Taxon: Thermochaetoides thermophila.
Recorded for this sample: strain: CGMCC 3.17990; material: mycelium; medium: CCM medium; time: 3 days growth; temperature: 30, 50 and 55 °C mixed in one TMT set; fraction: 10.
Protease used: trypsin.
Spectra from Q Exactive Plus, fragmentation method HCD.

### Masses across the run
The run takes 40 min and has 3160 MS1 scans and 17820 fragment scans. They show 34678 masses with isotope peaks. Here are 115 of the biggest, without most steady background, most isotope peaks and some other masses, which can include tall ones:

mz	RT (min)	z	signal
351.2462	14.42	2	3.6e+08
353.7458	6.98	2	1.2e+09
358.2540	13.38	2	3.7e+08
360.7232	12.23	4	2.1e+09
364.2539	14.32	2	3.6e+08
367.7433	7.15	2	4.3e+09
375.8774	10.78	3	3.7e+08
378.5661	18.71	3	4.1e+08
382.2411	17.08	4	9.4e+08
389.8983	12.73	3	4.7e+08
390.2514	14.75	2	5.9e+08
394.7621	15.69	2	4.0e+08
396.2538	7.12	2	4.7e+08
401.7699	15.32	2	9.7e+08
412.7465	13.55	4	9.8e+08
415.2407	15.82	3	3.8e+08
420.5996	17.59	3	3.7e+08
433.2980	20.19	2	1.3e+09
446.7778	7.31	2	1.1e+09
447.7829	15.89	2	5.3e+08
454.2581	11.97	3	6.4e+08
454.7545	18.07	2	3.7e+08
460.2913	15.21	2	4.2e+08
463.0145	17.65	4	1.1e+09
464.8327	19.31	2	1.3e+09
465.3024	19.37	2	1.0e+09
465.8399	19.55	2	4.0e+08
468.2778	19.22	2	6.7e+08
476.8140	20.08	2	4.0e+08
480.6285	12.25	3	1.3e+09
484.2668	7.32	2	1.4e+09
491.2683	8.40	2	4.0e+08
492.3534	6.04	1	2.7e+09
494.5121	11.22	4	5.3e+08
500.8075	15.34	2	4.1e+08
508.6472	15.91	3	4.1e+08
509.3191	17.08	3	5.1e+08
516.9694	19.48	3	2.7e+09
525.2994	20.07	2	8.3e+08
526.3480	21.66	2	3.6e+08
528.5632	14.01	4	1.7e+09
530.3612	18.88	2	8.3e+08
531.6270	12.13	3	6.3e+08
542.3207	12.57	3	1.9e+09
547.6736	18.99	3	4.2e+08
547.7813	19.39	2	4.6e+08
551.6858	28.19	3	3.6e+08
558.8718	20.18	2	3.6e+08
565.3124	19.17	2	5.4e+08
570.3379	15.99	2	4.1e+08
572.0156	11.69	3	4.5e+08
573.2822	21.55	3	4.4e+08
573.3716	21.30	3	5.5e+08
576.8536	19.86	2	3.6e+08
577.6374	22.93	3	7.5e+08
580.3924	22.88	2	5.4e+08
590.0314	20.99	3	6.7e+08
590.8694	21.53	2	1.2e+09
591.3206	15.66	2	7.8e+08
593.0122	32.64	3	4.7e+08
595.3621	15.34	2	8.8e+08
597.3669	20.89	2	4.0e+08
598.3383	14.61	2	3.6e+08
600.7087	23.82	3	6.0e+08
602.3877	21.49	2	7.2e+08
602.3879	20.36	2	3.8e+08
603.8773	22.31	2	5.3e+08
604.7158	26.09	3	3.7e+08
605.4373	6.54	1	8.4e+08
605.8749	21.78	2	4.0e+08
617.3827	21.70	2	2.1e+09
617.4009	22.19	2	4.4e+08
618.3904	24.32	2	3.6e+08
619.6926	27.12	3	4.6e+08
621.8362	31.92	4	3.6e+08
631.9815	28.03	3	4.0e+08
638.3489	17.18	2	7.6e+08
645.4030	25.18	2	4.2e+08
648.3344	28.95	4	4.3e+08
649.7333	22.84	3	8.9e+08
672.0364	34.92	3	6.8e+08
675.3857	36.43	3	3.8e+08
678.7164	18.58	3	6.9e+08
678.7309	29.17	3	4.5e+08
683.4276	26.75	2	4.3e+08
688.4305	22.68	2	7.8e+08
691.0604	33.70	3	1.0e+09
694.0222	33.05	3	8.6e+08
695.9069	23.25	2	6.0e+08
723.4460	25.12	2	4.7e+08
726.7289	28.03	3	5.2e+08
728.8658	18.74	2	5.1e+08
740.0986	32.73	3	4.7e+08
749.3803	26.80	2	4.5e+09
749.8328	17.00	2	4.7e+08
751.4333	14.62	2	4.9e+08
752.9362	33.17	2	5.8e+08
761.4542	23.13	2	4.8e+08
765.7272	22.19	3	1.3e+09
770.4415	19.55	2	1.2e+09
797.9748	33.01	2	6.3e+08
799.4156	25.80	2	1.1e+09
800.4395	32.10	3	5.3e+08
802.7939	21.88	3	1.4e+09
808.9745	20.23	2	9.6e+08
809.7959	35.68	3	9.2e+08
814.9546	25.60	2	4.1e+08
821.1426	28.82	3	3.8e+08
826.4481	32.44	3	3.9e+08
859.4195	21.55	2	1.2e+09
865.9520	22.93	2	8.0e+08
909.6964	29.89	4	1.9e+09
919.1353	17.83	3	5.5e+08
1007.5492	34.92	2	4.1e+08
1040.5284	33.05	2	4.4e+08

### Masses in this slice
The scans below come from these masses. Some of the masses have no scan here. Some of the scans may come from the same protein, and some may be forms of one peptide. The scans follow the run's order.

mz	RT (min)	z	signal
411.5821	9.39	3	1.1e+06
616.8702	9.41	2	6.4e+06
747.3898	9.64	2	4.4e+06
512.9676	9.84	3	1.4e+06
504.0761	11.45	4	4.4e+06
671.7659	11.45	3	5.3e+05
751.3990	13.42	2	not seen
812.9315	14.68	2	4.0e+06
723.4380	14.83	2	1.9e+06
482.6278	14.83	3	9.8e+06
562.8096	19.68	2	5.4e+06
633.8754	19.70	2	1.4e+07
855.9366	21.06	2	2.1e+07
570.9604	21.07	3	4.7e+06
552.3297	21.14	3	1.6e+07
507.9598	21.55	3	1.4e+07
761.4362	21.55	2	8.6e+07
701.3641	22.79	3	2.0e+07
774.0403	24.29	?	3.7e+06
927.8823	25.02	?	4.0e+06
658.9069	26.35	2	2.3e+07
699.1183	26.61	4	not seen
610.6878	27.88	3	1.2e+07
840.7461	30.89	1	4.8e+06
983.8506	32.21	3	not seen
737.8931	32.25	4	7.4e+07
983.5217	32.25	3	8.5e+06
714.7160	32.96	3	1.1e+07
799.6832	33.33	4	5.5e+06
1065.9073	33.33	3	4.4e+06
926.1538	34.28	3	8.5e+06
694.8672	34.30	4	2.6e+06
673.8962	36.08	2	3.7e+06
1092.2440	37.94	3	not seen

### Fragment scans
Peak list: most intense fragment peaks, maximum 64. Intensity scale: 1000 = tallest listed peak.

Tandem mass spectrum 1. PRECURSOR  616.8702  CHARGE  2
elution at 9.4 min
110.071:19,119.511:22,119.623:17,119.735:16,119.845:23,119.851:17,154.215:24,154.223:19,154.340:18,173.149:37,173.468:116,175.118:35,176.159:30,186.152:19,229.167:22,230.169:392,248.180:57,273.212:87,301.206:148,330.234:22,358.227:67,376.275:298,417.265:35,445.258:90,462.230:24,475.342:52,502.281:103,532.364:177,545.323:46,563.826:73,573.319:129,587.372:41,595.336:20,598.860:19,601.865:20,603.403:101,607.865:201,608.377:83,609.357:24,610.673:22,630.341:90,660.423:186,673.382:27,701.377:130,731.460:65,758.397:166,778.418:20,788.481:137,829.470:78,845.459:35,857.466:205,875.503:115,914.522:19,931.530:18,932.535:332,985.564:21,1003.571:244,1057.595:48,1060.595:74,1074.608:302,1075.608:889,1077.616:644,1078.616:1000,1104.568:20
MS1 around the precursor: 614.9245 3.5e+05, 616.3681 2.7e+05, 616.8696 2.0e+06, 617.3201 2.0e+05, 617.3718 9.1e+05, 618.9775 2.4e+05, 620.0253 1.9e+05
Annotated peaks: 230.169 (intact tag), 273.212 (a1), 301.206 (b1), 330.234 (a2), 358.227 (b2), 376.275 (y1), 417.265 (a3), 445.258 (b3), 475.342 (y2), 502.281 (b4), 532.364 (y3), 545.323 (a5), 573.319 (b5), 603.403 (y4), 607.865 (precursor-H2O^2+), 630.341 (b6), 660.423 (y5), 673.382 (a7), 701.377 (b7), 731.460 (y6), 758.397 (b8), 788.481 (y7), 829.470 (a9), 857.466 (b9), 914.522 (y9-H2O), 932.535 (y9)
Ranking:
1) [TMT6plex]-AGSGAGAGVK[TMT6plex] - 0.99
Source protein: 26S proteasome regulatory subunit-like protein (CTHT_0005020, G0RY12, Chaetomium thermophilum)

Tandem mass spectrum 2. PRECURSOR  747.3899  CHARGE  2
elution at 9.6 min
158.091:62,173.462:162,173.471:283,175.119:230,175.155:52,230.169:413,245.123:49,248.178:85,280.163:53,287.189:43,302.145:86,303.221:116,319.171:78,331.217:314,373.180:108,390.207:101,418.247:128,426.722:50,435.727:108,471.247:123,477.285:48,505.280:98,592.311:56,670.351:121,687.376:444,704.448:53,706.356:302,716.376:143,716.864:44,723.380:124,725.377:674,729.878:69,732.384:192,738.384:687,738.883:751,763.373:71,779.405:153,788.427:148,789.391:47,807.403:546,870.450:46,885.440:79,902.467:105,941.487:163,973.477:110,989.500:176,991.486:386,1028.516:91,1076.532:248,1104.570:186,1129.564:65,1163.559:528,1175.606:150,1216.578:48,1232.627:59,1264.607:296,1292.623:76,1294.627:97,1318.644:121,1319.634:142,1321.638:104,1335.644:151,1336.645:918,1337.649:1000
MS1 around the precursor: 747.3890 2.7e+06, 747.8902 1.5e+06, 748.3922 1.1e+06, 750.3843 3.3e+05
Annotated peaks: 158.091 (y1-NH3), 175.119 (y1), 230.169 (intact tag), 245.123 (y2-NH3), 302.145 (y3-NH3), 303.221 (a1), 319.171 (y3), 331.217 (b1), 373.180 (y4-NH3), 390.207 (y4), 418.247 (b2), 477.285 (a3), 505.280 (b3), 592.311 (b4), 670.351 (y7-NH3), 687.376 (y7), 706.356 (b5), 738.384 (precursor-H2O^2+), 738.883 (precursor-H2O^2+ isotope), 779.405 (a6), 788.427 (y8), 789.391 (b6-H2O), 807.403 (b6), 885.440 (y9-NH3), 902.467 (y9), 973.477 (b8-H2O), 989.500 (y10), 991.486 (b8), 1076.532 (y11), 1104.570 (b9), 1163.559 (y12), 1175.606 (b10), 1232.627 (b11)
Ranking:
1) [TMT6plex]-TSSSNTPSIAGSR - 0.99
Source protein: Putative oxysterol-binding protein (CTHT_0014900, G0S1U9, Chaetomium thermophilum)

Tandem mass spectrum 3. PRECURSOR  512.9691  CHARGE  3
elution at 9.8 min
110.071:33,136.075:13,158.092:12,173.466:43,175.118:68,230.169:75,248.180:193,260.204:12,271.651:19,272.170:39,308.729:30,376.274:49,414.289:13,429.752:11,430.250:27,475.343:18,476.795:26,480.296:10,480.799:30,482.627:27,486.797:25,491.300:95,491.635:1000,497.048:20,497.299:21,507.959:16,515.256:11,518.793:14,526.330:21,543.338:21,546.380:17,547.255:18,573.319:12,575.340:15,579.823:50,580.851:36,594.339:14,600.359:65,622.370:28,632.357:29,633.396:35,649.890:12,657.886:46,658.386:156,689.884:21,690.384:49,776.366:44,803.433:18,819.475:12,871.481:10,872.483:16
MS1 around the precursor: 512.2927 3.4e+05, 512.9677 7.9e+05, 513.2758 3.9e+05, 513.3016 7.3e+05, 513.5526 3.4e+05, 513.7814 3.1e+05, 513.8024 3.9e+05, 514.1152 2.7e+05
Annotated peaks: 158.092 (y1-NH3), 175.118 (y1), 230.169 (intact tag), 491.635 (precursor-CH4SO^3+), 518.793 (b6^2+), 575.340 (b7^2+), 580.851 (y9^2+), 632.357 (b8^2+), 803.433 (y8)
Ranking:
1) [TMT6plex]-M[Oxidation]K[TMT6plex]GASSINVR - 0.80
Source protein: Peptidyl-prolyl cis-trans isomerase (CTHT_0070070, G0SHH8, Chaetomium thermophilum), if the peptide is right

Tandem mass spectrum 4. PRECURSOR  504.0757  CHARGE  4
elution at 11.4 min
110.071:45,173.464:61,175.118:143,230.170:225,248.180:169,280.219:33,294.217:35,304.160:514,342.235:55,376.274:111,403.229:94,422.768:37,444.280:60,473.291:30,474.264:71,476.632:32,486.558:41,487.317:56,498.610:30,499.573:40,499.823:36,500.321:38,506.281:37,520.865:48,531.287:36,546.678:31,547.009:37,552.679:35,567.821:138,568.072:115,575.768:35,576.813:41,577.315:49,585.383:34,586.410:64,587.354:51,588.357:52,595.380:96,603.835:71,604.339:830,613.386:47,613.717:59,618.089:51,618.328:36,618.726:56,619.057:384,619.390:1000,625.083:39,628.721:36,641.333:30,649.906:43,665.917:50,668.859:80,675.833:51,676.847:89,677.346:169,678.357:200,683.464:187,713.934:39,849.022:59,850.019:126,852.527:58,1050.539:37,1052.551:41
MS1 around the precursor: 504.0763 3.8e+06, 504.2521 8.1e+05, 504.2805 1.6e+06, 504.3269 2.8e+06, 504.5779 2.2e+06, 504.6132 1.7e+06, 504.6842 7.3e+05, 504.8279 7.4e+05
Annotated peaks: 230.170 (intact tag), 294.217 (b1^2+), 342.235 (y4^2+), 376.274 (y1), 422.768 (b3^2+), 444.280 (b5^3+), 476.632 (b6^3+), 499.573 (precursor-H2O^4+), 499.823 (precursor-NH3^4+), 520.865 (y5^2+), 546.678 (b8^3+), 547.009 (b8^3+ isotope), 585.383 (y6^2+), 586.410 (y3), 649.906 (y7^2+), 665.917 (b5^2+), 683.464 (y4), 713.934 (y8^2+)
Ranking:
1) [TMT6plex]-K[TMT6plex]QEEK[TMT6plex]PPIK[TMT6plex] - 0.90
Source protein: Ubiquitin-like domain-containing protein (CTHT_0066710, G0SGL0, Chaetomium thermophilum)

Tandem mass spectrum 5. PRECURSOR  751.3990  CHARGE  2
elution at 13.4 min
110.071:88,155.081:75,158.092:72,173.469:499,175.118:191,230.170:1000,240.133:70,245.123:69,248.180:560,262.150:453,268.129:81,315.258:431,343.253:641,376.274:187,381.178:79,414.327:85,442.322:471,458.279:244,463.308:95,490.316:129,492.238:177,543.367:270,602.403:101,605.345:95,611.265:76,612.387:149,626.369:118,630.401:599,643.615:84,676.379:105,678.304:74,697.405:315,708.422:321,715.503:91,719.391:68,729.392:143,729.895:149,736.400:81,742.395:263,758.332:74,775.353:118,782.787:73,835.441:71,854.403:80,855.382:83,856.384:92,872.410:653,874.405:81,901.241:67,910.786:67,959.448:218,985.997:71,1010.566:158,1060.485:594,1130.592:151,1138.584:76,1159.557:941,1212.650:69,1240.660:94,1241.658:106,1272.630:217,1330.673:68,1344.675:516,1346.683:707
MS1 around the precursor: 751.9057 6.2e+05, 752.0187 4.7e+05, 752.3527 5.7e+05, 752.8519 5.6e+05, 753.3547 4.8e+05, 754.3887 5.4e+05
Annotated peaks: 155.081 (internal PG), 158.092 (y1-NH3), 175.118 (y1), 230.170 (intact tag), 245.123 (y2-NH3), 262.150 (y2), 315.258 (a1), 343.253 (b1), 381.178 (internal PPGE), 414.327 (a2), 442.322 (b2), 492.238 (y4), 543.367 (b3), 602.403 (a4), 611.265 (internal PPGETE), 612.387 (b4-H2O), 630.401 (b4), 678.304 (y6), 742.395 (precursor-H2O^2+), 758.332 (y7-NH3), 775.353 (y7), 854.403 (y8-H2O), 855.382 (y8-NH3), 872.410 (y8), 959.448 (y9), 1010.566 (b8), 1060.485 (y10), 1159.557 (y11), 1240.660 (b10), 1241.658 (b10 isotope)
Ranking:
1) [TMT6plex]-IVTSPPGETESR - 0.90
Source protein: Actin cytoskeleton-regulatory complex protein PAN1 (CTHT_0023240, G0S4R3, Chaetomium thermophilum)

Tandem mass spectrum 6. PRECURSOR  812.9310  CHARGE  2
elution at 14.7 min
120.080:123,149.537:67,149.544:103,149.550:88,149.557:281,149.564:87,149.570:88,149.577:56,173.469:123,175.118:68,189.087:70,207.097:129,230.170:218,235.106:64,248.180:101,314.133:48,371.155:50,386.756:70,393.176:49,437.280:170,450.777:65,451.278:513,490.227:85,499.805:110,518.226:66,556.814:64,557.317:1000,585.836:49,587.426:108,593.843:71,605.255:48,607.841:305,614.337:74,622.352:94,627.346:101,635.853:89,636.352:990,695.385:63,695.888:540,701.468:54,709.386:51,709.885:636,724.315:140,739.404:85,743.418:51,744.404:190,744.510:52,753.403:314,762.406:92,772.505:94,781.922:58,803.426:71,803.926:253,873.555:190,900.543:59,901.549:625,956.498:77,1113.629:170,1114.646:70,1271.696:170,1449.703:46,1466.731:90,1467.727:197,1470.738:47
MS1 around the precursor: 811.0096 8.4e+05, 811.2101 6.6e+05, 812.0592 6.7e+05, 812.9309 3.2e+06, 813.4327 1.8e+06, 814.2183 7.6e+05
Annotated peaks: 120.080 (imm(F)), 189.087 (y2-H2O), 207.097 (y2), 230.170 (intact tag), 235.106 (internal FS), 314.133 (internal PDT), 371.155 (internal PDTG), 393.176 (y4-H2O), 499.805 (b5^2+), 518.226 (internal PDTGF), 557.317 (b6^2+), 587.426 (b1), 605.255 (internal PDTGFS), 607.841 (b7^2+), 627.346 (b8-H2O^2+), 636.352 (b8^2+), 701.468 (b2), 709.885 (b9^2+), 724.315 (y7), 744.404 (b10-H2O^2+), 744.510 (a3), 753.403 (b10^2+), 772.505 (b3), 803.926 (precursor-H2O^2+), 873.555 (a4), 901.549 (b4), 1113.629 (b6), 1271.696 (b8)
Ranking:
1) [TMT6plex]-K[TMT6plex]NAEPDTGFST - 0.99
Source protein: Tubulin alpha chain (CTHT_0015250, G0S1Y1, Chaetomium thermophilum)

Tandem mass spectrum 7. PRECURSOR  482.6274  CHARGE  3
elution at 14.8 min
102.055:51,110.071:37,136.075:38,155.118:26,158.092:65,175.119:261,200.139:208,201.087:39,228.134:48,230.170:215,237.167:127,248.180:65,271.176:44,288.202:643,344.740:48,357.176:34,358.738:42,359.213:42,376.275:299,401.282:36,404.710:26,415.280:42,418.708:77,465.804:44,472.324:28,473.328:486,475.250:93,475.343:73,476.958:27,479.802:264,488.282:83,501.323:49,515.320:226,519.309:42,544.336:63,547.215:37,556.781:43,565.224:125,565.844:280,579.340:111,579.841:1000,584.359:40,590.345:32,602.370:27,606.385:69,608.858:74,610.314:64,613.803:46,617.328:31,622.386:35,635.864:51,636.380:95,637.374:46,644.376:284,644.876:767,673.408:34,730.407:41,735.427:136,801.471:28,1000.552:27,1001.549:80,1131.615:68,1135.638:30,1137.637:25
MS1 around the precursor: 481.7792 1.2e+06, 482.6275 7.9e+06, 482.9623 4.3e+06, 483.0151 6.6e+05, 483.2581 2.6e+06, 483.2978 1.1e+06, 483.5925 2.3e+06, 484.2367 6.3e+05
Annotated peaks: 102.055 (imm(E)), 158.092 (y1-NH3), 175.119 (y1), 230.170 (intact tag), 271.176 (y2-NH3), 288.202 (y2), 358.738 (b2^2+), 359.213 (b1), 415.280 (b3^2+), 479.802 (b4^2+), 488.282 (y4), 515.320 (b5^2+), 544.336 (y7^2+), 579.841 (b6^2+), 617.328 (y5), 636.380 (b7^2+), 730.407 (y6)
Ranking:
1) [TMT6plex]-EK[TMT6plex]LEAEIR - 0.99
Source protein: Ubiquitin-like domain-containing protein (CTHT_0066710, G0SGL0, Chaetomium thermophilum)

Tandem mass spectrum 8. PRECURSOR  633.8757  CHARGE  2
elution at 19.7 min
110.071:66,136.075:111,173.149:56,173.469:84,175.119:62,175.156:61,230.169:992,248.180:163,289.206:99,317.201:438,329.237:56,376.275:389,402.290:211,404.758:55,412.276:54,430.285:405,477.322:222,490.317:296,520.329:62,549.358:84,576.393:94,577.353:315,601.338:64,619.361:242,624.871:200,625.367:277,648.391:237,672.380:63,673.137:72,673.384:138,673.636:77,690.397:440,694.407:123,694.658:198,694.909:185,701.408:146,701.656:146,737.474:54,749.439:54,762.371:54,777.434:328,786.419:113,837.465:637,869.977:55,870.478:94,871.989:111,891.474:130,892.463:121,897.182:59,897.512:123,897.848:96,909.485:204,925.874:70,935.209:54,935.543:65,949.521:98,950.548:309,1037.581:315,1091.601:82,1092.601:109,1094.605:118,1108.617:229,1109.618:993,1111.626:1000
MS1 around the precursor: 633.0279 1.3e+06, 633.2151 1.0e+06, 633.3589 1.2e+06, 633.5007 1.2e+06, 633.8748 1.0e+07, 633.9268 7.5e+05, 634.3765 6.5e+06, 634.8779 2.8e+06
Annotated peaks: 230.169 (intact tag), 289.206 (a1), 317.201 (b1), 376.275 (y1), 402.290 (a2), 412.276 (b2-H2O), 430.285 (b2), 490.317 (y2), 549.358 (a3), 577.353 (b3), 619.361 (y3), 624.871 (precursor-H2O^2+), 625.367 (precursor-NH3^2+), 648.391 (b4), 672.380 (y4-H2O), 690.397 (y4), 749.439 (a5), 777.434 (b5), 837.465 (y5), 891.474 (b6), 950.548 (y6)
Ranking:
1) [TMT6plex]-SIFAENK[TMT6plex] - 0.99
Source protein: Putative oxysterol-binding protein (CTHT_0014900, G0S1U9, Chaetomium thermophilum)

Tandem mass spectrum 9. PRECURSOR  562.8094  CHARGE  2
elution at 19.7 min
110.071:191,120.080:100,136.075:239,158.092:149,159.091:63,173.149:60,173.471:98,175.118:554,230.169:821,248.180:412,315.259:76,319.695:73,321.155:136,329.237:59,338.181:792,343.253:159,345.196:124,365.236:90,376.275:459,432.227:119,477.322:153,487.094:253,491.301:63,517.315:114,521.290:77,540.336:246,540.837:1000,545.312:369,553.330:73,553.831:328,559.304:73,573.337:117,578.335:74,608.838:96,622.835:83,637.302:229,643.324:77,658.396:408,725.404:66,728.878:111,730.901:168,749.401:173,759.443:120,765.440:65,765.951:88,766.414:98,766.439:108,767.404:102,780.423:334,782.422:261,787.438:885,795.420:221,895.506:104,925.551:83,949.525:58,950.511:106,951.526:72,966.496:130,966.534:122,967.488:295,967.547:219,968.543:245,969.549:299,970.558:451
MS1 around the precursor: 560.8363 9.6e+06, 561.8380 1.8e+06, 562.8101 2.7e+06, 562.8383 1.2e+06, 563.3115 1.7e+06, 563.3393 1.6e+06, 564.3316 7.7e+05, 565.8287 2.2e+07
Annotated peaks: 136.075 (imm(Y)), 158.092 (y1-NH3), 175.118 (y1), 230.169 (intact tag), 321.155 (y2-NH3), 338.181 (y2), 345.196 (b1), 432.227 (b2), 517.315 (a3), 545.312 (b3), 658.396 (b4), 759.443 (a5), 780.423 (y6), 787.438 (b5)
Ranking:
1) [TMT6plex]-DSILEYR - 0.99
Source protein: Methyltransferase-like protein (CTHT_0004390, G0RZV9, Chaetomium thermophilum)

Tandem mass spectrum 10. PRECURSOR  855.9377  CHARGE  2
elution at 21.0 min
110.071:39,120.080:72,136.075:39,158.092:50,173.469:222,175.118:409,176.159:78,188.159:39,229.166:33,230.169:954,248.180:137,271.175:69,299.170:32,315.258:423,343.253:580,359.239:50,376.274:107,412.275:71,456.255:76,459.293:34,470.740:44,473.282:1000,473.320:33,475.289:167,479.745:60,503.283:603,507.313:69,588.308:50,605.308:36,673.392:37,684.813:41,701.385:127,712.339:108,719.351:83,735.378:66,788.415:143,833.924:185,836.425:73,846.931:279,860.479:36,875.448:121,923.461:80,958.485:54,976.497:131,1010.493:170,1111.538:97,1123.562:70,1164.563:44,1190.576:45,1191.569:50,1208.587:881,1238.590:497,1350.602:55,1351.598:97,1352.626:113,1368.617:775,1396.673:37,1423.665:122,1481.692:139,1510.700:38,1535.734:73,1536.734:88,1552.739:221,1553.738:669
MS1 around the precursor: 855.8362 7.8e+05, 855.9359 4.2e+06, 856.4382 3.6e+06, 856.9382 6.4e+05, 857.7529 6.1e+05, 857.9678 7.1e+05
Annotated peaks: 120.080 (imm(F)), 158.092 (y1-NH3), 175.118 (y1), 230.169 (intact tag), 271.175 (y2-NH3), 299.170 (internal NAI), 315.258 (a1), 343.253 (b1), 359.239 (y3), 456.255 (y4-NH3), 473.282 (y4), 475.289 (a2), 503.283 (b2), 588.308 (y5), 673.392 (a4), 684.813 (y12^2+), 701.385 (b4), 735.378 (y6), 788.415 (b5), 836.425 (y7), 846.931 (precursor-H2O^2+), 875.448 (b6), 923.461 (y8), 958.485 (b7-H2O), 976.497 (b7), 1010.493 (y9), 1111.538 (y10), 1123.562 (b8), 1190.576 (y11-H2O), 1191.569 (y11-NH3), 1208.587 (y11), 1238.590 (b9), 1350.602 (y12-H2O), 1351.598 (y12-NH3), 1352.626 (b10), 1368.617 (y12), 1423.665 (b11)
Ranking:
1) [TMT6plex]-IC[Carbamidomethyl]PTSSTFDNAIR - 0.99
Source protein: Golgi apparatus membrane protein TVP18 (CTHT_0042780, G0SAM2, Chaetomium thermophilum)

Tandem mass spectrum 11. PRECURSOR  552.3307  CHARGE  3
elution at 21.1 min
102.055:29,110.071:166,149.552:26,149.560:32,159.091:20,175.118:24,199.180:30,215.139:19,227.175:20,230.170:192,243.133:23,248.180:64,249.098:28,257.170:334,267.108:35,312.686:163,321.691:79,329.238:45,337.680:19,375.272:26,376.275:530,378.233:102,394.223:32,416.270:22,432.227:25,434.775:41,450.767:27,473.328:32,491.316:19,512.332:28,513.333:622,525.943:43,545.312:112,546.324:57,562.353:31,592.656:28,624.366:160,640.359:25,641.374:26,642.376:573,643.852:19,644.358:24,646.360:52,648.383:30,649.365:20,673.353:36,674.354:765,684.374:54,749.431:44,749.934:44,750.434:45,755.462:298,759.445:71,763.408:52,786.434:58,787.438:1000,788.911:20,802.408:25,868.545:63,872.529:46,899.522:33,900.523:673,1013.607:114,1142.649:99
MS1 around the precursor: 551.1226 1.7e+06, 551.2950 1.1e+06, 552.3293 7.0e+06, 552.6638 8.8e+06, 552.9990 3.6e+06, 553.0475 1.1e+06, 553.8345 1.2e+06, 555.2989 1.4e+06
Annotated peaks: 102.055 (imm(E)), 110.071 (imm(H)), 199.180 (internal LL-CO), 215.139 (internal EL-CO), 227.175 (internal LL), 230.170 (intact tag), 243.133 (internal EL), 249.098 (internal EH-H2O), 257.170 (y2^2+), 267.108 (internal EH), 312.686 (y3-H2O^2+), 321.691 (y3^2+), 329.238 (b1), 376.275 (y1), 378.233 (y4^2+), 416.270 (b2), 434.775 (y5^2+), 491.316 (y6^2+), 513.333 (y2), 545.312 (b3), 546.324 (precursor-H2O^3+), 624.366 (y3-H2O), 640.359 (b9^2+), 642.376 (y3), 646.360 (a4), 674.354 (b4), 755.462 (y4), 759.445 (a5), 787.438 (b5), 868.545 (y5), 872.529 (a6), 900.523 (b6), 1013.607 (b7), 1142.649 (b8)
Ranking:
1) [TMT6plex]-VSEELLIEHK[TMT6plex] - 0.99
Source protein: Programmed cell death protein 2 C-terminal domain-containing protein (CTHT_0019110, G0S2Z8, Chaetomium thermophilum)

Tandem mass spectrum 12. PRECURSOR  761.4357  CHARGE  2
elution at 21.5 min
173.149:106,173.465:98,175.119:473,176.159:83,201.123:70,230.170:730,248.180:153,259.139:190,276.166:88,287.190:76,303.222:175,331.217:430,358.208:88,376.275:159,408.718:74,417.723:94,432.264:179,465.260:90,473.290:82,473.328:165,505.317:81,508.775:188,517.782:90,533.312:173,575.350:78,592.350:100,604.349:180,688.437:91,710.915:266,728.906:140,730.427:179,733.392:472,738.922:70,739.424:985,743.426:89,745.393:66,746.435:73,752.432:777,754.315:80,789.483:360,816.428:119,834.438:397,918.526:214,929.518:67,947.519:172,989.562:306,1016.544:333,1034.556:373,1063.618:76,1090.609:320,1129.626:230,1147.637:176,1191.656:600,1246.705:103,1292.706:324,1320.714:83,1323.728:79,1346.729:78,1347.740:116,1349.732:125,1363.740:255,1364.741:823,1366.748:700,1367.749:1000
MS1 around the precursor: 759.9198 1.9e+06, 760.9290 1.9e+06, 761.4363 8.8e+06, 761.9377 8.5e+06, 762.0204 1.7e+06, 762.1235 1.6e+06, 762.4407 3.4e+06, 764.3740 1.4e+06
Annotated peaks: 175.119 (y1), 201.123 (internal LS), 230.170 (intact tag), 259.139 (y2-NH3), 276.166 (y2), 303.222 (a1), 331.217 (b1), 358.208 (y3-NH3), 432.264 (b2), 505.317 (a3), 533.312 (b3), 575.350 (y5), 604.349 (b4), 688.437 (y6), 733.392 (b5), 752.432 (precursor-H2O^2+), 789.483 (y7), 816.428 (b6-H2O), 834.438 (b6), 918.526 (y8), 929.518 (b7-H2O), 947.519 (b7), 989.562 (y9), 1016.544 (b8-H2O), 1034.556 (b8), 1090.609 (y10), 1129.626 (b9-H2O), 1147.637 (b9), 1191.656 (y11), 1246.705 (b10)
Ranking:
1) [TMT6plex]-TTTAETLSLVTR - 0.99
Source protein: 26S proteasome regulatory subunit-like protein (CTHT_0005020, G0RY12, Chaetomium thermophilum)

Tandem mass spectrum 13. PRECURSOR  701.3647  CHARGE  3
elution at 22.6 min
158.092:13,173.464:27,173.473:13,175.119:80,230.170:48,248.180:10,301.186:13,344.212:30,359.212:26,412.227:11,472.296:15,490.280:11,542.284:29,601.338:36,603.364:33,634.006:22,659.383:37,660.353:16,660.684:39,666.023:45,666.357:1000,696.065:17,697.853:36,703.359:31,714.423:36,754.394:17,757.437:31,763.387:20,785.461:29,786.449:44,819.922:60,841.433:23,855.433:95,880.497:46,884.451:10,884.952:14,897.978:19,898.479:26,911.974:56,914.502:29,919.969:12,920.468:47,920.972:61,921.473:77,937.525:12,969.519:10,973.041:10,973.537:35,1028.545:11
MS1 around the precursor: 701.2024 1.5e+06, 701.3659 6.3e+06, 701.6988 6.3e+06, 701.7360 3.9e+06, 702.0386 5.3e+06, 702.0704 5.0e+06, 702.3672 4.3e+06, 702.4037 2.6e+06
Annotated peaks: no ion series assigned
Ranking: unidentified

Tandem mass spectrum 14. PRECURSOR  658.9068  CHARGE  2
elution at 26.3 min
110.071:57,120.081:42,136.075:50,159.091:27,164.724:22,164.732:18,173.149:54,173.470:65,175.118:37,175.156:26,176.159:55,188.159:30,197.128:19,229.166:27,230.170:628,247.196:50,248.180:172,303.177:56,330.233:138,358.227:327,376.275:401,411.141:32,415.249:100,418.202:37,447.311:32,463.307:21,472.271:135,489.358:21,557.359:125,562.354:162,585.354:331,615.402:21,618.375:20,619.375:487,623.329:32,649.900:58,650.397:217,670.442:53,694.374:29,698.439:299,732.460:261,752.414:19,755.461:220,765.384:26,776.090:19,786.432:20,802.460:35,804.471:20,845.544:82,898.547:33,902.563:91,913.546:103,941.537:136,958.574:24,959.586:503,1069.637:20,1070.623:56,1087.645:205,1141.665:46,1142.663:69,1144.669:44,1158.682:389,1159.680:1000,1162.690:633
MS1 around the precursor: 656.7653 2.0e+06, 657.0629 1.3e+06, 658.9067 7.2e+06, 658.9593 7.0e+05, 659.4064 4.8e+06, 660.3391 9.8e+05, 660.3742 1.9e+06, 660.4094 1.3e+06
Annotated peaks: 159.091 (imm(W)), 230.170 (intact tag), 330.233 (a1), 358.227 (b1), 376.275 (y1), 415.249 (b2), 472.271 (b3), 557.359 (a4), 562.354 (y2), 585.354 (b4), 619.375 (y3), 649.900 (precursor-H2O^2+), 650.397 (precursor-NH3^2+), 670.442 (a5), 698.439 (b5), 732.460 (y4), 755.461 (b6), 845.544 (y5), 902.563 (y6), 913.546 (a7), 941.537 (b7), 959.586 (y7)
Ranking:
1) [TMT6plex]-QGGLLGWK[TMT6plex] - 0.99
Source protein: Peptidyl-prolyl cis-trans isomerase (CTHT_0070070, G0SHH8, Chaetomium thermophilum)

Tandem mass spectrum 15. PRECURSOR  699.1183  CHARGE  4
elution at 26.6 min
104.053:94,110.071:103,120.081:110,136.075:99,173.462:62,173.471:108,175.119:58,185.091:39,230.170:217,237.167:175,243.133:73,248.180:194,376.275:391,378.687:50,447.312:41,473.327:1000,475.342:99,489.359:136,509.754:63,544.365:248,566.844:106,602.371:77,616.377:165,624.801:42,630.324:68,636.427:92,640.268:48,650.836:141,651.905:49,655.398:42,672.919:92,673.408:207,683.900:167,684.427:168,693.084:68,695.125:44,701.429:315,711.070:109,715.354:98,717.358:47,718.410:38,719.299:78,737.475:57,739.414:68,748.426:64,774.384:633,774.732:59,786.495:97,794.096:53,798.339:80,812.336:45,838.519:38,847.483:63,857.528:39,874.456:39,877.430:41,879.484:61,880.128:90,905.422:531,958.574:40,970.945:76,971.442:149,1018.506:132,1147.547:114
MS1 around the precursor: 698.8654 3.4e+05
Annotated peaks: 104.053 (imm(M)), 230.170 (intact tag), 237.167 (y2^2+), 243.133 (internal LE), 376.275 (y1), 473.327 (y2), 544.365 (y3), 630.324 (b4), 655.398 (y4-H2O), 673.408 (y4), 717.358 (b5), 774.384 (b6), 786.495 (y5), 857.528 (y6), 877.430 (a7), 879.484 (y15-H2O^2+), 905.422 (b7), 958.574 (y7), 1018.506 (b8), 1147.547 (b9)
Ranking:
1) [TMT6plex]-EAAESGMLETSQLSATTALEAPK[TMT6plex] - 0.99
Source protein: Putative oxysterol-binding protein (CTHT_0014900, G0S1U9, Chaetomium thermophilum)

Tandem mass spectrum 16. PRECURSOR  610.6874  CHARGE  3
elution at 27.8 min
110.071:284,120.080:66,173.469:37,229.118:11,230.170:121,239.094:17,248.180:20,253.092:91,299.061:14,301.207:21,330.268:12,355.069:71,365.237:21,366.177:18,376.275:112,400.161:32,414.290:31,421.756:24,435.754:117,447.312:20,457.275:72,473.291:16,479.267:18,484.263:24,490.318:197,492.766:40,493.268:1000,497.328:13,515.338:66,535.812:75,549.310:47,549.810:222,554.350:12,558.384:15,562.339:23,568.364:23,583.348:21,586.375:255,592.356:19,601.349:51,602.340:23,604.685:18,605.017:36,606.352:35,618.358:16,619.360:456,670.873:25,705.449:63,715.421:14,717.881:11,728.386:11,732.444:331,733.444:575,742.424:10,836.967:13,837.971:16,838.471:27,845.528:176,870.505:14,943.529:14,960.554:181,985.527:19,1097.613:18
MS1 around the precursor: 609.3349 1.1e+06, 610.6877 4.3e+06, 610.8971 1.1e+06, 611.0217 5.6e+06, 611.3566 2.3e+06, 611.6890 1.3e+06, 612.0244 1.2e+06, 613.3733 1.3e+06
Annotated peaks: 110.071 (imm(H)), 120.080 (imm(F)), 229.118 (internal DL), 230.170 (intact tag), 253.092 (internal HD), 301.207 (b1), 366.177 (internal HDL), 376.275 (y1), 400.161 (internal FHD), 414.290 (b2), 435.754 (b6^2+), 473.291 (y2-NH3), 484.263 (b7-H2O^2+), 490.318 (y2), 493.268 (b7^2+), 497.328 (b3-H2O), 515.338 (b3), 549.310 (y7^2+), 549.810 (b8^2+), 558.384 (a4), 568.364 (b4-H2O), 586.375 (b4), 601.349 (y3-H2O), 602.340 (y3-NH3), 604.685 (precursor-H2O^3+), 605.017 (precursor-NH3^3+), 606.352 (b9^2+), 619.360 (y3), 670.873 (b10^2+), 705.449 (a5), 732.444 (y4), 733.444 (b5), 845.528 (y5), 870.505 (b6), 943.529 (y6-NH3), 960.554 (y6), 985.527 (b7), 1097.613 (y7)
Ranking:
1) [TMT6plex]-AITAFHDLIENK[TMT6plex] - 0.99
Source protein: 26S proteasome regulatory subunit-like protein (CTHT_0005020, G0RY12, Chaetomium thermophilum)

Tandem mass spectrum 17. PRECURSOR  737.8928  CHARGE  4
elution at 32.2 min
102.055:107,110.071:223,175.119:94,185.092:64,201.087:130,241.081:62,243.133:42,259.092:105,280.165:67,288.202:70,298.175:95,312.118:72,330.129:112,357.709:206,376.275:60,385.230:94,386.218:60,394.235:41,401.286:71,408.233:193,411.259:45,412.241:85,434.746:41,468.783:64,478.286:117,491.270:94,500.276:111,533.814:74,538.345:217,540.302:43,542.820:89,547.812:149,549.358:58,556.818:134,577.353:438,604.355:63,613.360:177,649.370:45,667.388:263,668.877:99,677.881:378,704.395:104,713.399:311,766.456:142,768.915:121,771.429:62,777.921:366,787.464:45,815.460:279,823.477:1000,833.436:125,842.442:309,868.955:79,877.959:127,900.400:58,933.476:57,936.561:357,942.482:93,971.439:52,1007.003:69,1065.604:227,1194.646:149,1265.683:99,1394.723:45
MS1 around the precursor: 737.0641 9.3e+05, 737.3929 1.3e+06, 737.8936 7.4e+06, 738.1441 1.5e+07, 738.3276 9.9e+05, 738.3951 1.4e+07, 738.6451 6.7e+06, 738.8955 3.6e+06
Annotated peaks: 102.055 (imm(E)), 110.071 (imm(H)), 175.119 (y1), 185.092 (internal PS), 201.087 (internal EA), 241.081 (internal EE-H2O), 243.133 (internal IE), 259.092 (internal EE), 280.165 (internal PSI-H2O), 288.202 (y2), 298.175 (internal PSI), 312.118 (internal EAE-H2O), 330.129 (internal EAE), 357.709 (b4^2+), 401.286 (y3), 408.233 (b5^2+), 411.259 (internal PSII), 412.241 (y7^2+), 468.783 (y8^2+), 478.286 (b2), 491.270 (b7-H2O^2+), 500.276 (b7^2+), 538.345 (y4), 540.302 (internal PSIIE), 547.812 (b8-H2O^2+), 549.358 (a3), 556.818 (b8^2+), 577.353 (b3), 604.355 (b9-H2O^2+), 613.360 (b9^2+), 667.388 (y5), 668.877 (b10-H2O^2+), 677.881 (b10^2+), 704.395 (b11-H2O^2+), 713.399 (b11^2+), 766.456 (y6), 768.915 (b12-H2O^2+), 777.921 (b12^2+), 787.464 (a5), 815.460 (b5), 823.477 (y7), 833.436 (b13-H2O^2+), 842.442 (b13^2+), 868.955 (b14-H2O^2+), 877.959 (b14^2+), 933.476 (b15-H2O^2+), 936.561 (y8), 942.482 (b15^2+), 1007.003 (b16^2+), 1065.604 (y9), 1194.646 (y10), 1265.683 (y11), 1394.723 (y12)
Ranking:
1) [TMT6plex]-TFVHTPSIIEAEEAEEIGVEHLLR - 0.99
Source protein: 26S proteasome regulatory subunit-like protein (CTHT_0005020, G0RY12, Chaetomium thermophilum)

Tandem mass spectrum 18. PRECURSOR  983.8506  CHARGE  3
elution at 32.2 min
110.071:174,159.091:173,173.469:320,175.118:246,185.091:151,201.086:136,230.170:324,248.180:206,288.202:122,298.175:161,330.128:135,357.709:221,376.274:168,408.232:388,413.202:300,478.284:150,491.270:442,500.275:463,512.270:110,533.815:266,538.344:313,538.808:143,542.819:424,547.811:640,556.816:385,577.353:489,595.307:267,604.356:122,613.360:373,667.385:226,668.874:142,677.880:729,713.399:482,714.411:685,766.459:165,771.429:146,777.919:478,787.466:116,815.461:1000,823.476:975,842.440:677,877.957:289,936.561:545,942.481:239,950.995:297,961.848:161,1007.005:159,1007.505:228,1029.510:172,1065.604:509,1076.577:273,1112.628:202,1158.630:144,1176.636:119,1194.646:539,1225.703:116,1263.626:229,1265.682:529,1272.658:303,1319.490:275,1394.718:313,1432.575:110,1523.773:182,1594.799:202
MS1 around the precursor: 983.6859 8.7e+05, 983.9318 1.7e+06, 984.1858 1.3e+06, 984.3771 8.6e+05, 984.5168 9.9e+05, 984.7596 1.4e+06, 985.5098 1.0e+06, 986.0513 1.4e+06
Annotated peaks: 110.071 (imm(H)), 175.118 (y1), 185.091 (internal PS), 201.086 (internal EA), 230.170 (intact tag), 288.202 (y2), 298.175 (internal PSI), 330.128 (internal EAE), 357.709 (b4^2+), 408.232 (b5^2+), 478.284 (b2), 491.270 (b7-H2O^2+), 500.275 (b7^2+), 538.344 (y4), 547.811 (b8-H2O^2+), 556.816 (b8^2+), 577.353 (b3), 604.356 (b9-H2O^2+), 613.360 (b9^2+), 667.385 (y5), 668.874 (b10-H2O^2+), 677.880 (b10^2+), 713.399 (b11^2+), 714.411 (b4), 766.459 (y6), 777.919 (b12^2+), 787.466 (a5), 815.461 (b5), 823.476 (y7), 842.440 (b13^2+), 877.957 (b14^2+), 936.561 (y8), 942.481 (b15^2+), 1007.005 (b16^2+), 1007.505 (b16^2+ isotope), 1065.604 (y9), 1112.628 (b8), 1176.636 (y10-H2O), 1194.646 (y10), 1225.703 (b9), 1265.682 (y11), 1394.718 (y12), 1523.773 (y13), 1594.799 (y14)
Ranking:
1) [TMT6plex]-TFVHTPSIIEAEEAEEIGVEHLLR with an M+1 precursor - 0.90
Source protein: 26S proteasome regulatory subunit-like protein (CTHT_0005020, G0RY12, Chaetomium thermophilum)

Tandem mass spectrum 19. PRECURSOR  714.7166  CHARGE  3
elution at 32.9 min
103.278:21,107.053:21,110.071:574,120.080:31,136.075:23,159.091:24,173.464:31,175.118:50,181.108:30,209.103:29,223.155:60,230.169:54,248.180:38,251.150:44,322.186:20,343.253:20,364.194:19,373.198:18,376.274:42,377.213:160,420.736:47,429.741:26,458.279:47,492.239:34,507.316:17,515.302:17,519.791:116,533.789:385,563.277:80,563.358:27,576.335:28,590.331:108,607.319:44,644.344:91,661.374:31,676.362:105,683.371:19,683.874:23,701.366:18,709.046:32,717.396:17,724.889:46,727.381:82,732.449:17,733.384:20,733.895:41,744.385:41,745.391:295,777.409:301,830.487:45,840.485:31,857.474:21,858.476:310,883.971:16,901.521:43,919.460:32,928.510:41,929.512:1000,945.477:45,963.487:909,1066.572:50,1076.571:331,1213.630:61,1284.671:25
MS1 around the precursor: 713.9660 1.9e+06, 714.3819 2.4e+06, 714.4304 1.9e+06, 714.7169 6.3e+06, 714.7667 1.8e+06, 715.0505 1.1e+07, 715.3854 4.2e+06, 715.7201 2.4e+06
Annotated peaks: 110.071 (imm(H)), 159.091 (imm(W)), 175.118 (y1), 181.108 (internal AH-CO), 209.103 (internal AH), 223.155 (internal HI-CO), 230.169 (intact tag), 251.150 (internal HI), 322.186 (internal LAH), 343.253 (b1), 377.213 (y3), 458.279 (b2), 492.239 (y4), 515.302 (b3), 533.789 (b8^2+), 563.277 (y5), 590.331 (b9^2+), 607.319 (y10^2+), 644.344 (b4), 676.362 (y6), 683.371 (b10^2+), 683.874 (b10^2+ isotope), 709.046 (precursor-NH3^3+), 717.396 (a5), 724.889 (b11-H2O^2+), 727.381 (b5-H2O), 733.895 (b11^2+), 745.391 (b5), 777.409 (y7), 858.476 (b6), 901.521 (a7), 929.512 (b7), 945.477 (y8-H2O), 963.487 (y8), 1066.572 (b8), 1076.571 (y9), 1213.630 (y10), 1284.671 (y11)
Ranking:
1) [TMT6plex]-LDGETLAHIWTLADTTR - 0.99
Source protein: Actin cytoskeleton-regulatory complex protein PAN1 (CTHT_0023240, G0S4R3, Chaetomium thermophilum)

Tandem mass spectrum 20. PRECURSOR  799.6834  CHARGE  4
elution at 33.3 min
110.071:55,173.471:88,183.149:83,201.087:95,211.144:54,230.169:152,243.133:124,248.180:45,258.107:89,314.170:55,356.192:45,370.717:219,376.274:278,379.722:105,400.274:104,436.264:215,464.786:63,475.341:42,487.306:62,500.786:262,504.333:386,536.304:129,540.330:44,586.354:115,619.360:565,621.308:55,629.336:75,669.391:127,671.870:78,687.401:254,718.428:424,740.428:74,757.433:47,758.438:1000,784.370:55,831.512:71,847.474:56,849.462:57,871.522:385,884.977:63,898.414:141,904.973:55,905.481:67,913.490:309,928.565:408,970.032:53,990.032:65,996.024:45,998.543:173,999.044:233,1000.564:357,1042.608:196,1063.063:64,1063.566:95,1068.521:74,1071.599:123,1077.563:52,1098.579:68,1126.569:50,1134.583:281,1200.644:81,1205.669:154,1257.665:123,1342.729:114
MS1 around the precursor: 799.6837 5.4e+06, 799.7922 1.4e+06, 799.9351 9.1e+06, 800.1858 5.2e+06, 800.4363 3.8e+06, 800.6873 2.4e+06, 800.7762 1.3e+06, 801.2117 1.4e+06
Annotated peaks: 110.071 (imm(H)), 183.149 (internal PL-CO), 201.087 (internal EA), 211.144 (internal PL), 230.169 (intact tag), 243.133 (internal LE), 258.107 (internal AEG), 314.170 (internal ALE), 356.192 (internal NLQ), 376.274 (y1), 400.274 (b2), 464.786 (y6^2+), 487.306 (y2-NH3), 504.333 (y2), 586.354 (b3), 619.360 (y3), 669.391 (b4-H2O), 671.870 (y9^2+), 687.401 (b4), 718.428 (y4), 740.428 (b5-H2O), 758.438 (b5), 831.512 (y5), 849.462 (y12^2+), 871.522 (b6), 884.977 (y13^2+), 904.973 (y14-NH3^2+), 905.481 (y14-NH3^2+ isotope), 913.490 (y14^2+), 928.565 (y6), 970.032 (y15^2+), 990.032 (y16-NH3^2+), 996.024 (b17^2+), 998.543 (y16^2+), 999.044 (y16^2+ isotope), 1000.564 (b7), 1042.608 (y7), 1063.063 (y17^2+), 1063.566 (y17^2+ isotope), 1071.599 (b8), 1077.563 (b18^2+), 1098.579 (y18^2+), 1134.583 (b19^2+), 1200.644 (b9), 1205.669 (y8), 1257.665 (b10), 1342.729 (y9)
Ranking:
1) [TMT6plex]-AVWTALEAEGLGANLQHYNPLVDQK[TMT6plex] - 0.99
Source protein: Putative nitroreductase family protein (CTHT_0068060, G0SGZ0, Chaetomium thermophilum)

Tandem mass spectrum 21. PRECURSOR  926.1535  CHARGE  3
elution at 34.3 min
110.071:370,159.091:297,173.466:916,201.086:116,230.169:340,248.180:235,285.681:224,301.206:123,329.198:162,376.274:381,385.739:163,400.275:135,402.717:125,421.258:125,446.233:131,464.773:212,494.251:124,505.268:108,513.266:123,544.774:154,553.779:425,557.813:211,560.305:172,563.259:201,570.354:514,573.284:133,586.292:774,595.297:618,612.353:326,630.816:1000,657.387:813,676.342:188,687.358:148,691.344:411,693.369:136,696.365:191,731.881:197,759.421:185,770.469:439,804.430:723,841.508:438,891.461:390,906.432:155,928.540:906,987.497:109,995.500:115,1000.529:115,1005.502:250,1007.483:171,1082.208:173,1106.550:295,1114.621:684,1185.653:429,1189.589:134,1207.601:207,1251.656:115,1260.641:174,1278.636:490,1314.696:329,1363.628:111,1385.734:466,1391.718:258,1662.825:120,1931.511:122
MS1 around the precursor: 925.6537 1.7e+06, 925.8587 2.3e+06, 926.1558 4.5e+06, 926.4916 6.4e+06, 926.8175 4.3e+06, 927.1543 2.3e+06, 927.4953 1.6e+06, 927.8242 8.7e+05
Annotated peaks: 110.071 (imm(H)), 159.091 (imm(W)), 201.086 (internal AE), 230.169 (intact tag), 285.681 (y2^2+), 301.206 (b1), 329.198 (y3^2+), 376.274 (y1), 385.739 (y4^2+), 400.275 (b2), 421.258 (y5^2+), 464.773 (y6^2+), 557.813 (y7^2+), 560.305 (b3), 570.354 (y2), 657.387 (y3), 691.344 (b4), 693.369 (y10^2+), 770.469 (y4), 804.430 (b5), 841.508 (y5), 891.461 (b6), 928.540 (y6), 987.497 (b7-H2O), 1005.502 (b7), 1106.550 (b8), 1114.621 (y7), 1185.653 (y8), 1189.589 (b9-H2O), 1207.601 (b9), 1278.636 (b10), 1314.696 (y9), 1385.734 (y10), 1391.718 (b11), 1662.825 (b14)
Ranking:
1) [TMT6plex]-AVC[Carbamidomethyl]MLSNTTAIAEAWSALSH[Carbamidomethyl]K[TMT6plex] - 0.90
Source protein: Tubulin alpha chain (CTHT_0015250, G0S1Y1, Chaetomium thermophilum)

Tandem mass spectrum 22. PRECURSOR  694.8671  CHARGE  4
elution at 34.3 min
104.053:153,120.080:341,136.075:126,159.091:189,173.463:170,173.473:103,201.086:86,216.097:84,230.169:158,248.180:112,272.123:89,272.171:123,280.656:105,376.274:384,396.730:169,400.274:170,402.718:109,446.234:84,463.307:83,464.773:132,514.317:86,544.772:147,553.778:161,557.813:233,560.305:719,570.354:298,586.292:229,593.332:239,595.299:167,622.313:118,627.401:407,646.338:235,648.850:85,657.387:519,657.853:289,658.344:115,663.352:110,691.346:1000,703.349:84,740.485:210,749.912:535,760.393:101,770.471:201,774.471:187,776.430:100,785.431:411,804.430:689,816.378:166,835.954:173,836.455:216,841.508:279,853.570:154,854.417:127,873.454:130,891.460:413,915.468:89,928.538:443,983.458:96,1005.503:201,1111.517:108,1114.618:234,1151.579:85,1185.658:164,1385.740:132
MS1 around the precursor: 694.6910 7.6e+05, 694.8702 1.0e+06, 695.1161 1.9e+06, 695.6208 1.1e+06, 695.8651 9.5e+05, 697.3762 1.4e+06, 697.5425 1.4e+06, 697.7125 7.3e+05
Same neutral mass as scan 21, at another charge and at about the same time. The peaks in common include that scan's y4, y5, y6, y6^2+, y7, y7^2+, y8 and y10.
Annotated peaks: 104.053 (imm(M)), 159.091 (imm(W)), 201.086 (internal AE), 216.097 (internal NT), 230.169 (intact tag), 272.123 (internal AEA), 376.274 (y1), 400.274 (b2), 464.773 (y6^2+), 557.813 (y7^2+), 560.305 (b3), 570.354 (y2), 593.332 (y8^2+), 648.850 (y9-H2O^2+), 657.387 (y3), 657.853 (y9^2+), 658.344 (y16^3+), 663.352 (a4), 691.346 (b4), 749.912 (y11^2+), 770.471 (y4), 776.430 (y12-H2O^2+), 785.431 (y12^2+), 804.430 (b5), 835.954 (y13^2+), 836.455 (y13^2+ isotope), 841.508 (y5), 873.454 (b6-H2O), 891.460 (b6), 928.538 (y6), 1005.503 (b7), 1114.618 (y7), 1185.658 (y8), 1385.740 (y10)
Ranking:
1) [TMT6plex]-AVC[Carbamidomethyl]MLSNTTAIAEAWSALSH[Carbamidomethyl]K[TMT6plex] - 0.90
Source protein: Tubulin alpha chain (CTHT_0015250, G0S1Y1, Chaetomium thermophilum)

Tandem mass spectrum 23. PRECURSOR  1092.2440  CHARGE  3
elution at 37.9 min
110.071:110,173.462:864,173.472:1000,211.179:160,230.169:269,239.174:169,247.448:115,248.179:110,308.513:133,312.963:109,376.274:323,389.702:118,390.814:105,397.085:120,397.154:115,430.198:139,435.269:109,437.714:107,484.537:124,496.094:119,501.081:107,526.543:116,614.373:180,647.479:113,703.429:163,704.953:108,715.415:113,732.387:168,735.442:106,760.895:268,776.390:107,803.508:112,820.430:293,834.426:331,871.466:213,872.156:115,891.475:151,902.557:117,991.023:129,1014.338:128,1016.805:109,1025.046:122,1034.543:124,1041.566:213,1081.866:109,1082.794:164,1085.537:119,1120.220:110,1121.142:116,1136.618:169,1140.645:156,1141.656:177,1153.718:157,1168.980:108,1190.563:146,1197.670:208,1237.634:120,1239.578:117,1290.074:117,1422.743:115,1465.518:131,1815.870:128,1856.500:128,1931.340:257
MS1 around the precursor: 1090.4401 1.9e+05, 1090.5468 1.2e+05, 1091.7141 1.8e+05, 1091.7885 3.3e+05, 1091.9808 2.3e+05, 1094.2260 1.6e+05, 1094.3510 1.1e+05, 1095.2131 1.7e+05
Annotated peaks: no ion series assigned
Ranking: unknown

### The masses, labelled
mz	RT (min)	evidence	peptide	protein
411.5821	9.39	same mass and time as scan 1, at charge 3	[TMT6plex]-AGSGAGAGVK[TMT6plex]	26S proteasome regulatory subunit-like protein (G0RY12)
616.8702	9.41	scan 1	[TMT6plex]-AGSGAGAGVK[TMT6plex]	26S proteasome regulatory subunit-like protein (G0RY12)
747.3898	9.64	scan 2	[TMT6plex]-TSSSNTPSIAGSR	Putative oxysterol-binding protein (G0S1U9)
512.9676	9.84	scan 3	[TMT6plex]-M[Oxidation]K[TMT6plex]GASSINVR (uncertain)	Peptidyl-prolyl cis-trans isomerase (G0SHH8), if the peptide is right
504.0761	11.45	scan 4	[TMT6plex]-K[TMT6plex]QEEK[TMT6plex]PPIK[TMT6plex]	Ubiquitin-like domain-containing protein (G0SGL0)
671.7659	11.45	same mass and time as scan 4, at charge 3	[TMT6plex]-K[TMT6plex]QEEK[TMT6plex]PPIK[TMT6plex]	Ubiquitin-like domain-containing protein (G0SGL0)
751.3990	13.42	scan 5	[TMT6plex]-IVTSPPGETESR	Actin cytoskeleton-regulatory complex protein PAN1 (G0S4R3)
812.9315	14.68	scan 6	[TMT6plex]-K[TMT6plex]NAEPDTGFST	Tubulin alpha chain (G0S1Y1)
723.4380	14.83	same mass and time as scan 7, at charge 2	[TMT6plex]-EK[TMT6plex]LEAEIR	Ubiquitin-like domain-containing protein (G0SGL0)
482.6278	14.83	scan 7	[TMT6plex]-EK[TMT6plex]LEAEIR	Ubiquitin-like domain-containing protein (G0SGL0)
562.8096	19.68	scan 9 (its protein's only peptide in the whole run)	[TMT6plex]-DSILEYR	Methyltransferase-like protein (G0RZV9) (rests on one peptide)
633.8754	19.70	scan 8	[TMT6plex]-SIFAENK[TMT6plex]	Putative oxysterol-binding protein (G0S1U9)
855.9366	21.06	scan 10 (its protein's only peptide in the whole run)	[TMT6plex]-IC[Carbamidomethyl]PTSSTFDNAIR	Golgi apparatus membrane protein TVP18 (G0SAM2) (rests on one peptide)
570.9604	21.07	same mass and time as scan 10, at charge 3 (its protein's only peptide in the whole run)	[TMT6plex]-IC[Carbamidomethyl]PTSSTFDNAIR	Golgi apparatus membrane protein TVP18 (G0SAM2) (rests on one peptide)
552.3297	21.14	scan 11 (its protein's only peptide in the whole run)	[TMT6plex]-VSEELLIEHK[TMT6plex]	Programmed cell death protein 2 C-terminal domain-containing protein (G0S2Z8) (rests on one peptide)
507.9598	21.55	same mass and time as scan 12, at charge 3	[TMT6plex]-TTTAETLSLVTR	26S proteasome regulatory subunit-like protein (G0RY12)
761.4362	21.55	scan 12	[TMT6plex]-TTTAETLSLVTR	26S proteasome regulatory subunit-like protein (G0RY12)
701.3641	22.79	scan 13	unknown	-
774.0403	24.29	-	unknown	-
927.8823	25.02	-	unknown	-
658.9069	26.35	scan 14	[TMT6plex]-QGGLLGWK[TMT6plex]	Peptidyl-prolyl cis-trans isomerase (G0SHH8)
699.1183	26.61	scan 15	[TMT6plex]-EAAESGMLETSQLSATTALEAPK[TMT6plex]	Putative oxysterol-binding protein (G0S1U9)
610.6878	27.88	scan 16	[TMT6plex]-AITAFHDLIENK[TMT6plex]	26S proteasome regulatory subunit-like protein (G0RY12)
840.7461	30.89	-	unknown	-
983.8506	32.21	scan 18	[TMT6plex]-TFVHTPSIIEAEEAEEIGVEHLLR with an M+1 precursor	26S proteasome regulatory subunit-like protein (G0RY12)
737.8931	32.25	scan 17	[TMT6plex]-TFVHTPSIIEAEEAEEIGVEHLLR	26S proteasome regulatory subunit-like protein (G0RY12)
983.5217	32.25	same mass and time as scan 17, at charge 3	[TMT6plex]-TFVHTPSIIEAEEAEEIGVEHLLR	26S proteasome regulatory subunit-like protein (G0RY12)
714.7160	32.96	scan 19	[TMT6plex]-LDGETLAHIWTLADTTR	Actin cytoskeleton-regulatory complex protein PAN1 (G0S4R3)
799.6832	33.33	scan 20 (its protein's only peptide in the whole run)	[TMT6plex]-AVWTALEAEGLGANLQHYNPLVDQK[TMT6plex]	Putative nitroreductase family protein (G0SGZ0) (rests on one peptide)
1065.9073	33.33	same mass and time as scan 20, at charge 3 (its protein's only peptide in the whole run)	[TMT6plex]-AVWTALEAEGLGANLQHYNPLVDQK[TMT6plex]	Putative nitroreductase family protein (G0SGZ0) (rests on one peptide)
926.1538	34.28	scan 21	[TMT6plex]-AVC[Carbamidomethyl]MLSNTTAIAEAWSALSH[Carbamidomethyl]K[TMT6plex]	Tubulin alpha chain (G0S1Y1)
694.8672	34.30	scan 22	[TMT6plex]-AVC[Carbamidomethyl]MLSNTTAIAEAWSALSH[Carbamidomethyl]K[TMT6plex]	Tubulin alpha chain (G0S1Y1)
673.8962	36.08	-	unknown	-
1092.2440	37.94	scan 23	unknown	-

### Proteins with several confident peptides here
- Scans 1, 12, 16, 17 and 18: 4 peptides of 26S proteasome regulatory subunit-like protein (CTHT_0005020, G0RY12, Chaetomium thermophilum). These scans cover residues 4-15, 163-186, 254-263 and 292-303 of its 353 residues.
- Scans 2, 8 and 15: 3 peptides of Putative oxysterol-binding protein (CTHT_0014900, G0S1U9, Chaetomium thermophilum). These scans cover residues 83-95, 245-251 and 714-736 of its 1244 residues.
- Scans 4 and 7: 2 peptides of Ubiquitin-like domain-containing protein (CTHT_0066710, G0SGL0, Chaetomium thermophilum). These scans cover residues 383-390 and 655-663 of its 869 residues.
- Scans 5 and 19: 2 peptides of Actin cytoskeleton-regulatory complex protein PAN1 (CTHT_0023240, G0S4R3, Chaetomium thermophilum). These scans cover residues 210-226 and 1208-1219 of its 1466 residues.
- Scans 6, 21 and 22: 2 peptides of Tubulin alpha chain (CTHT_0015250, G0S1Y1, Chaetomium thermophilum). These scans cover residues 41-51 and 374-394 of its 449 residues.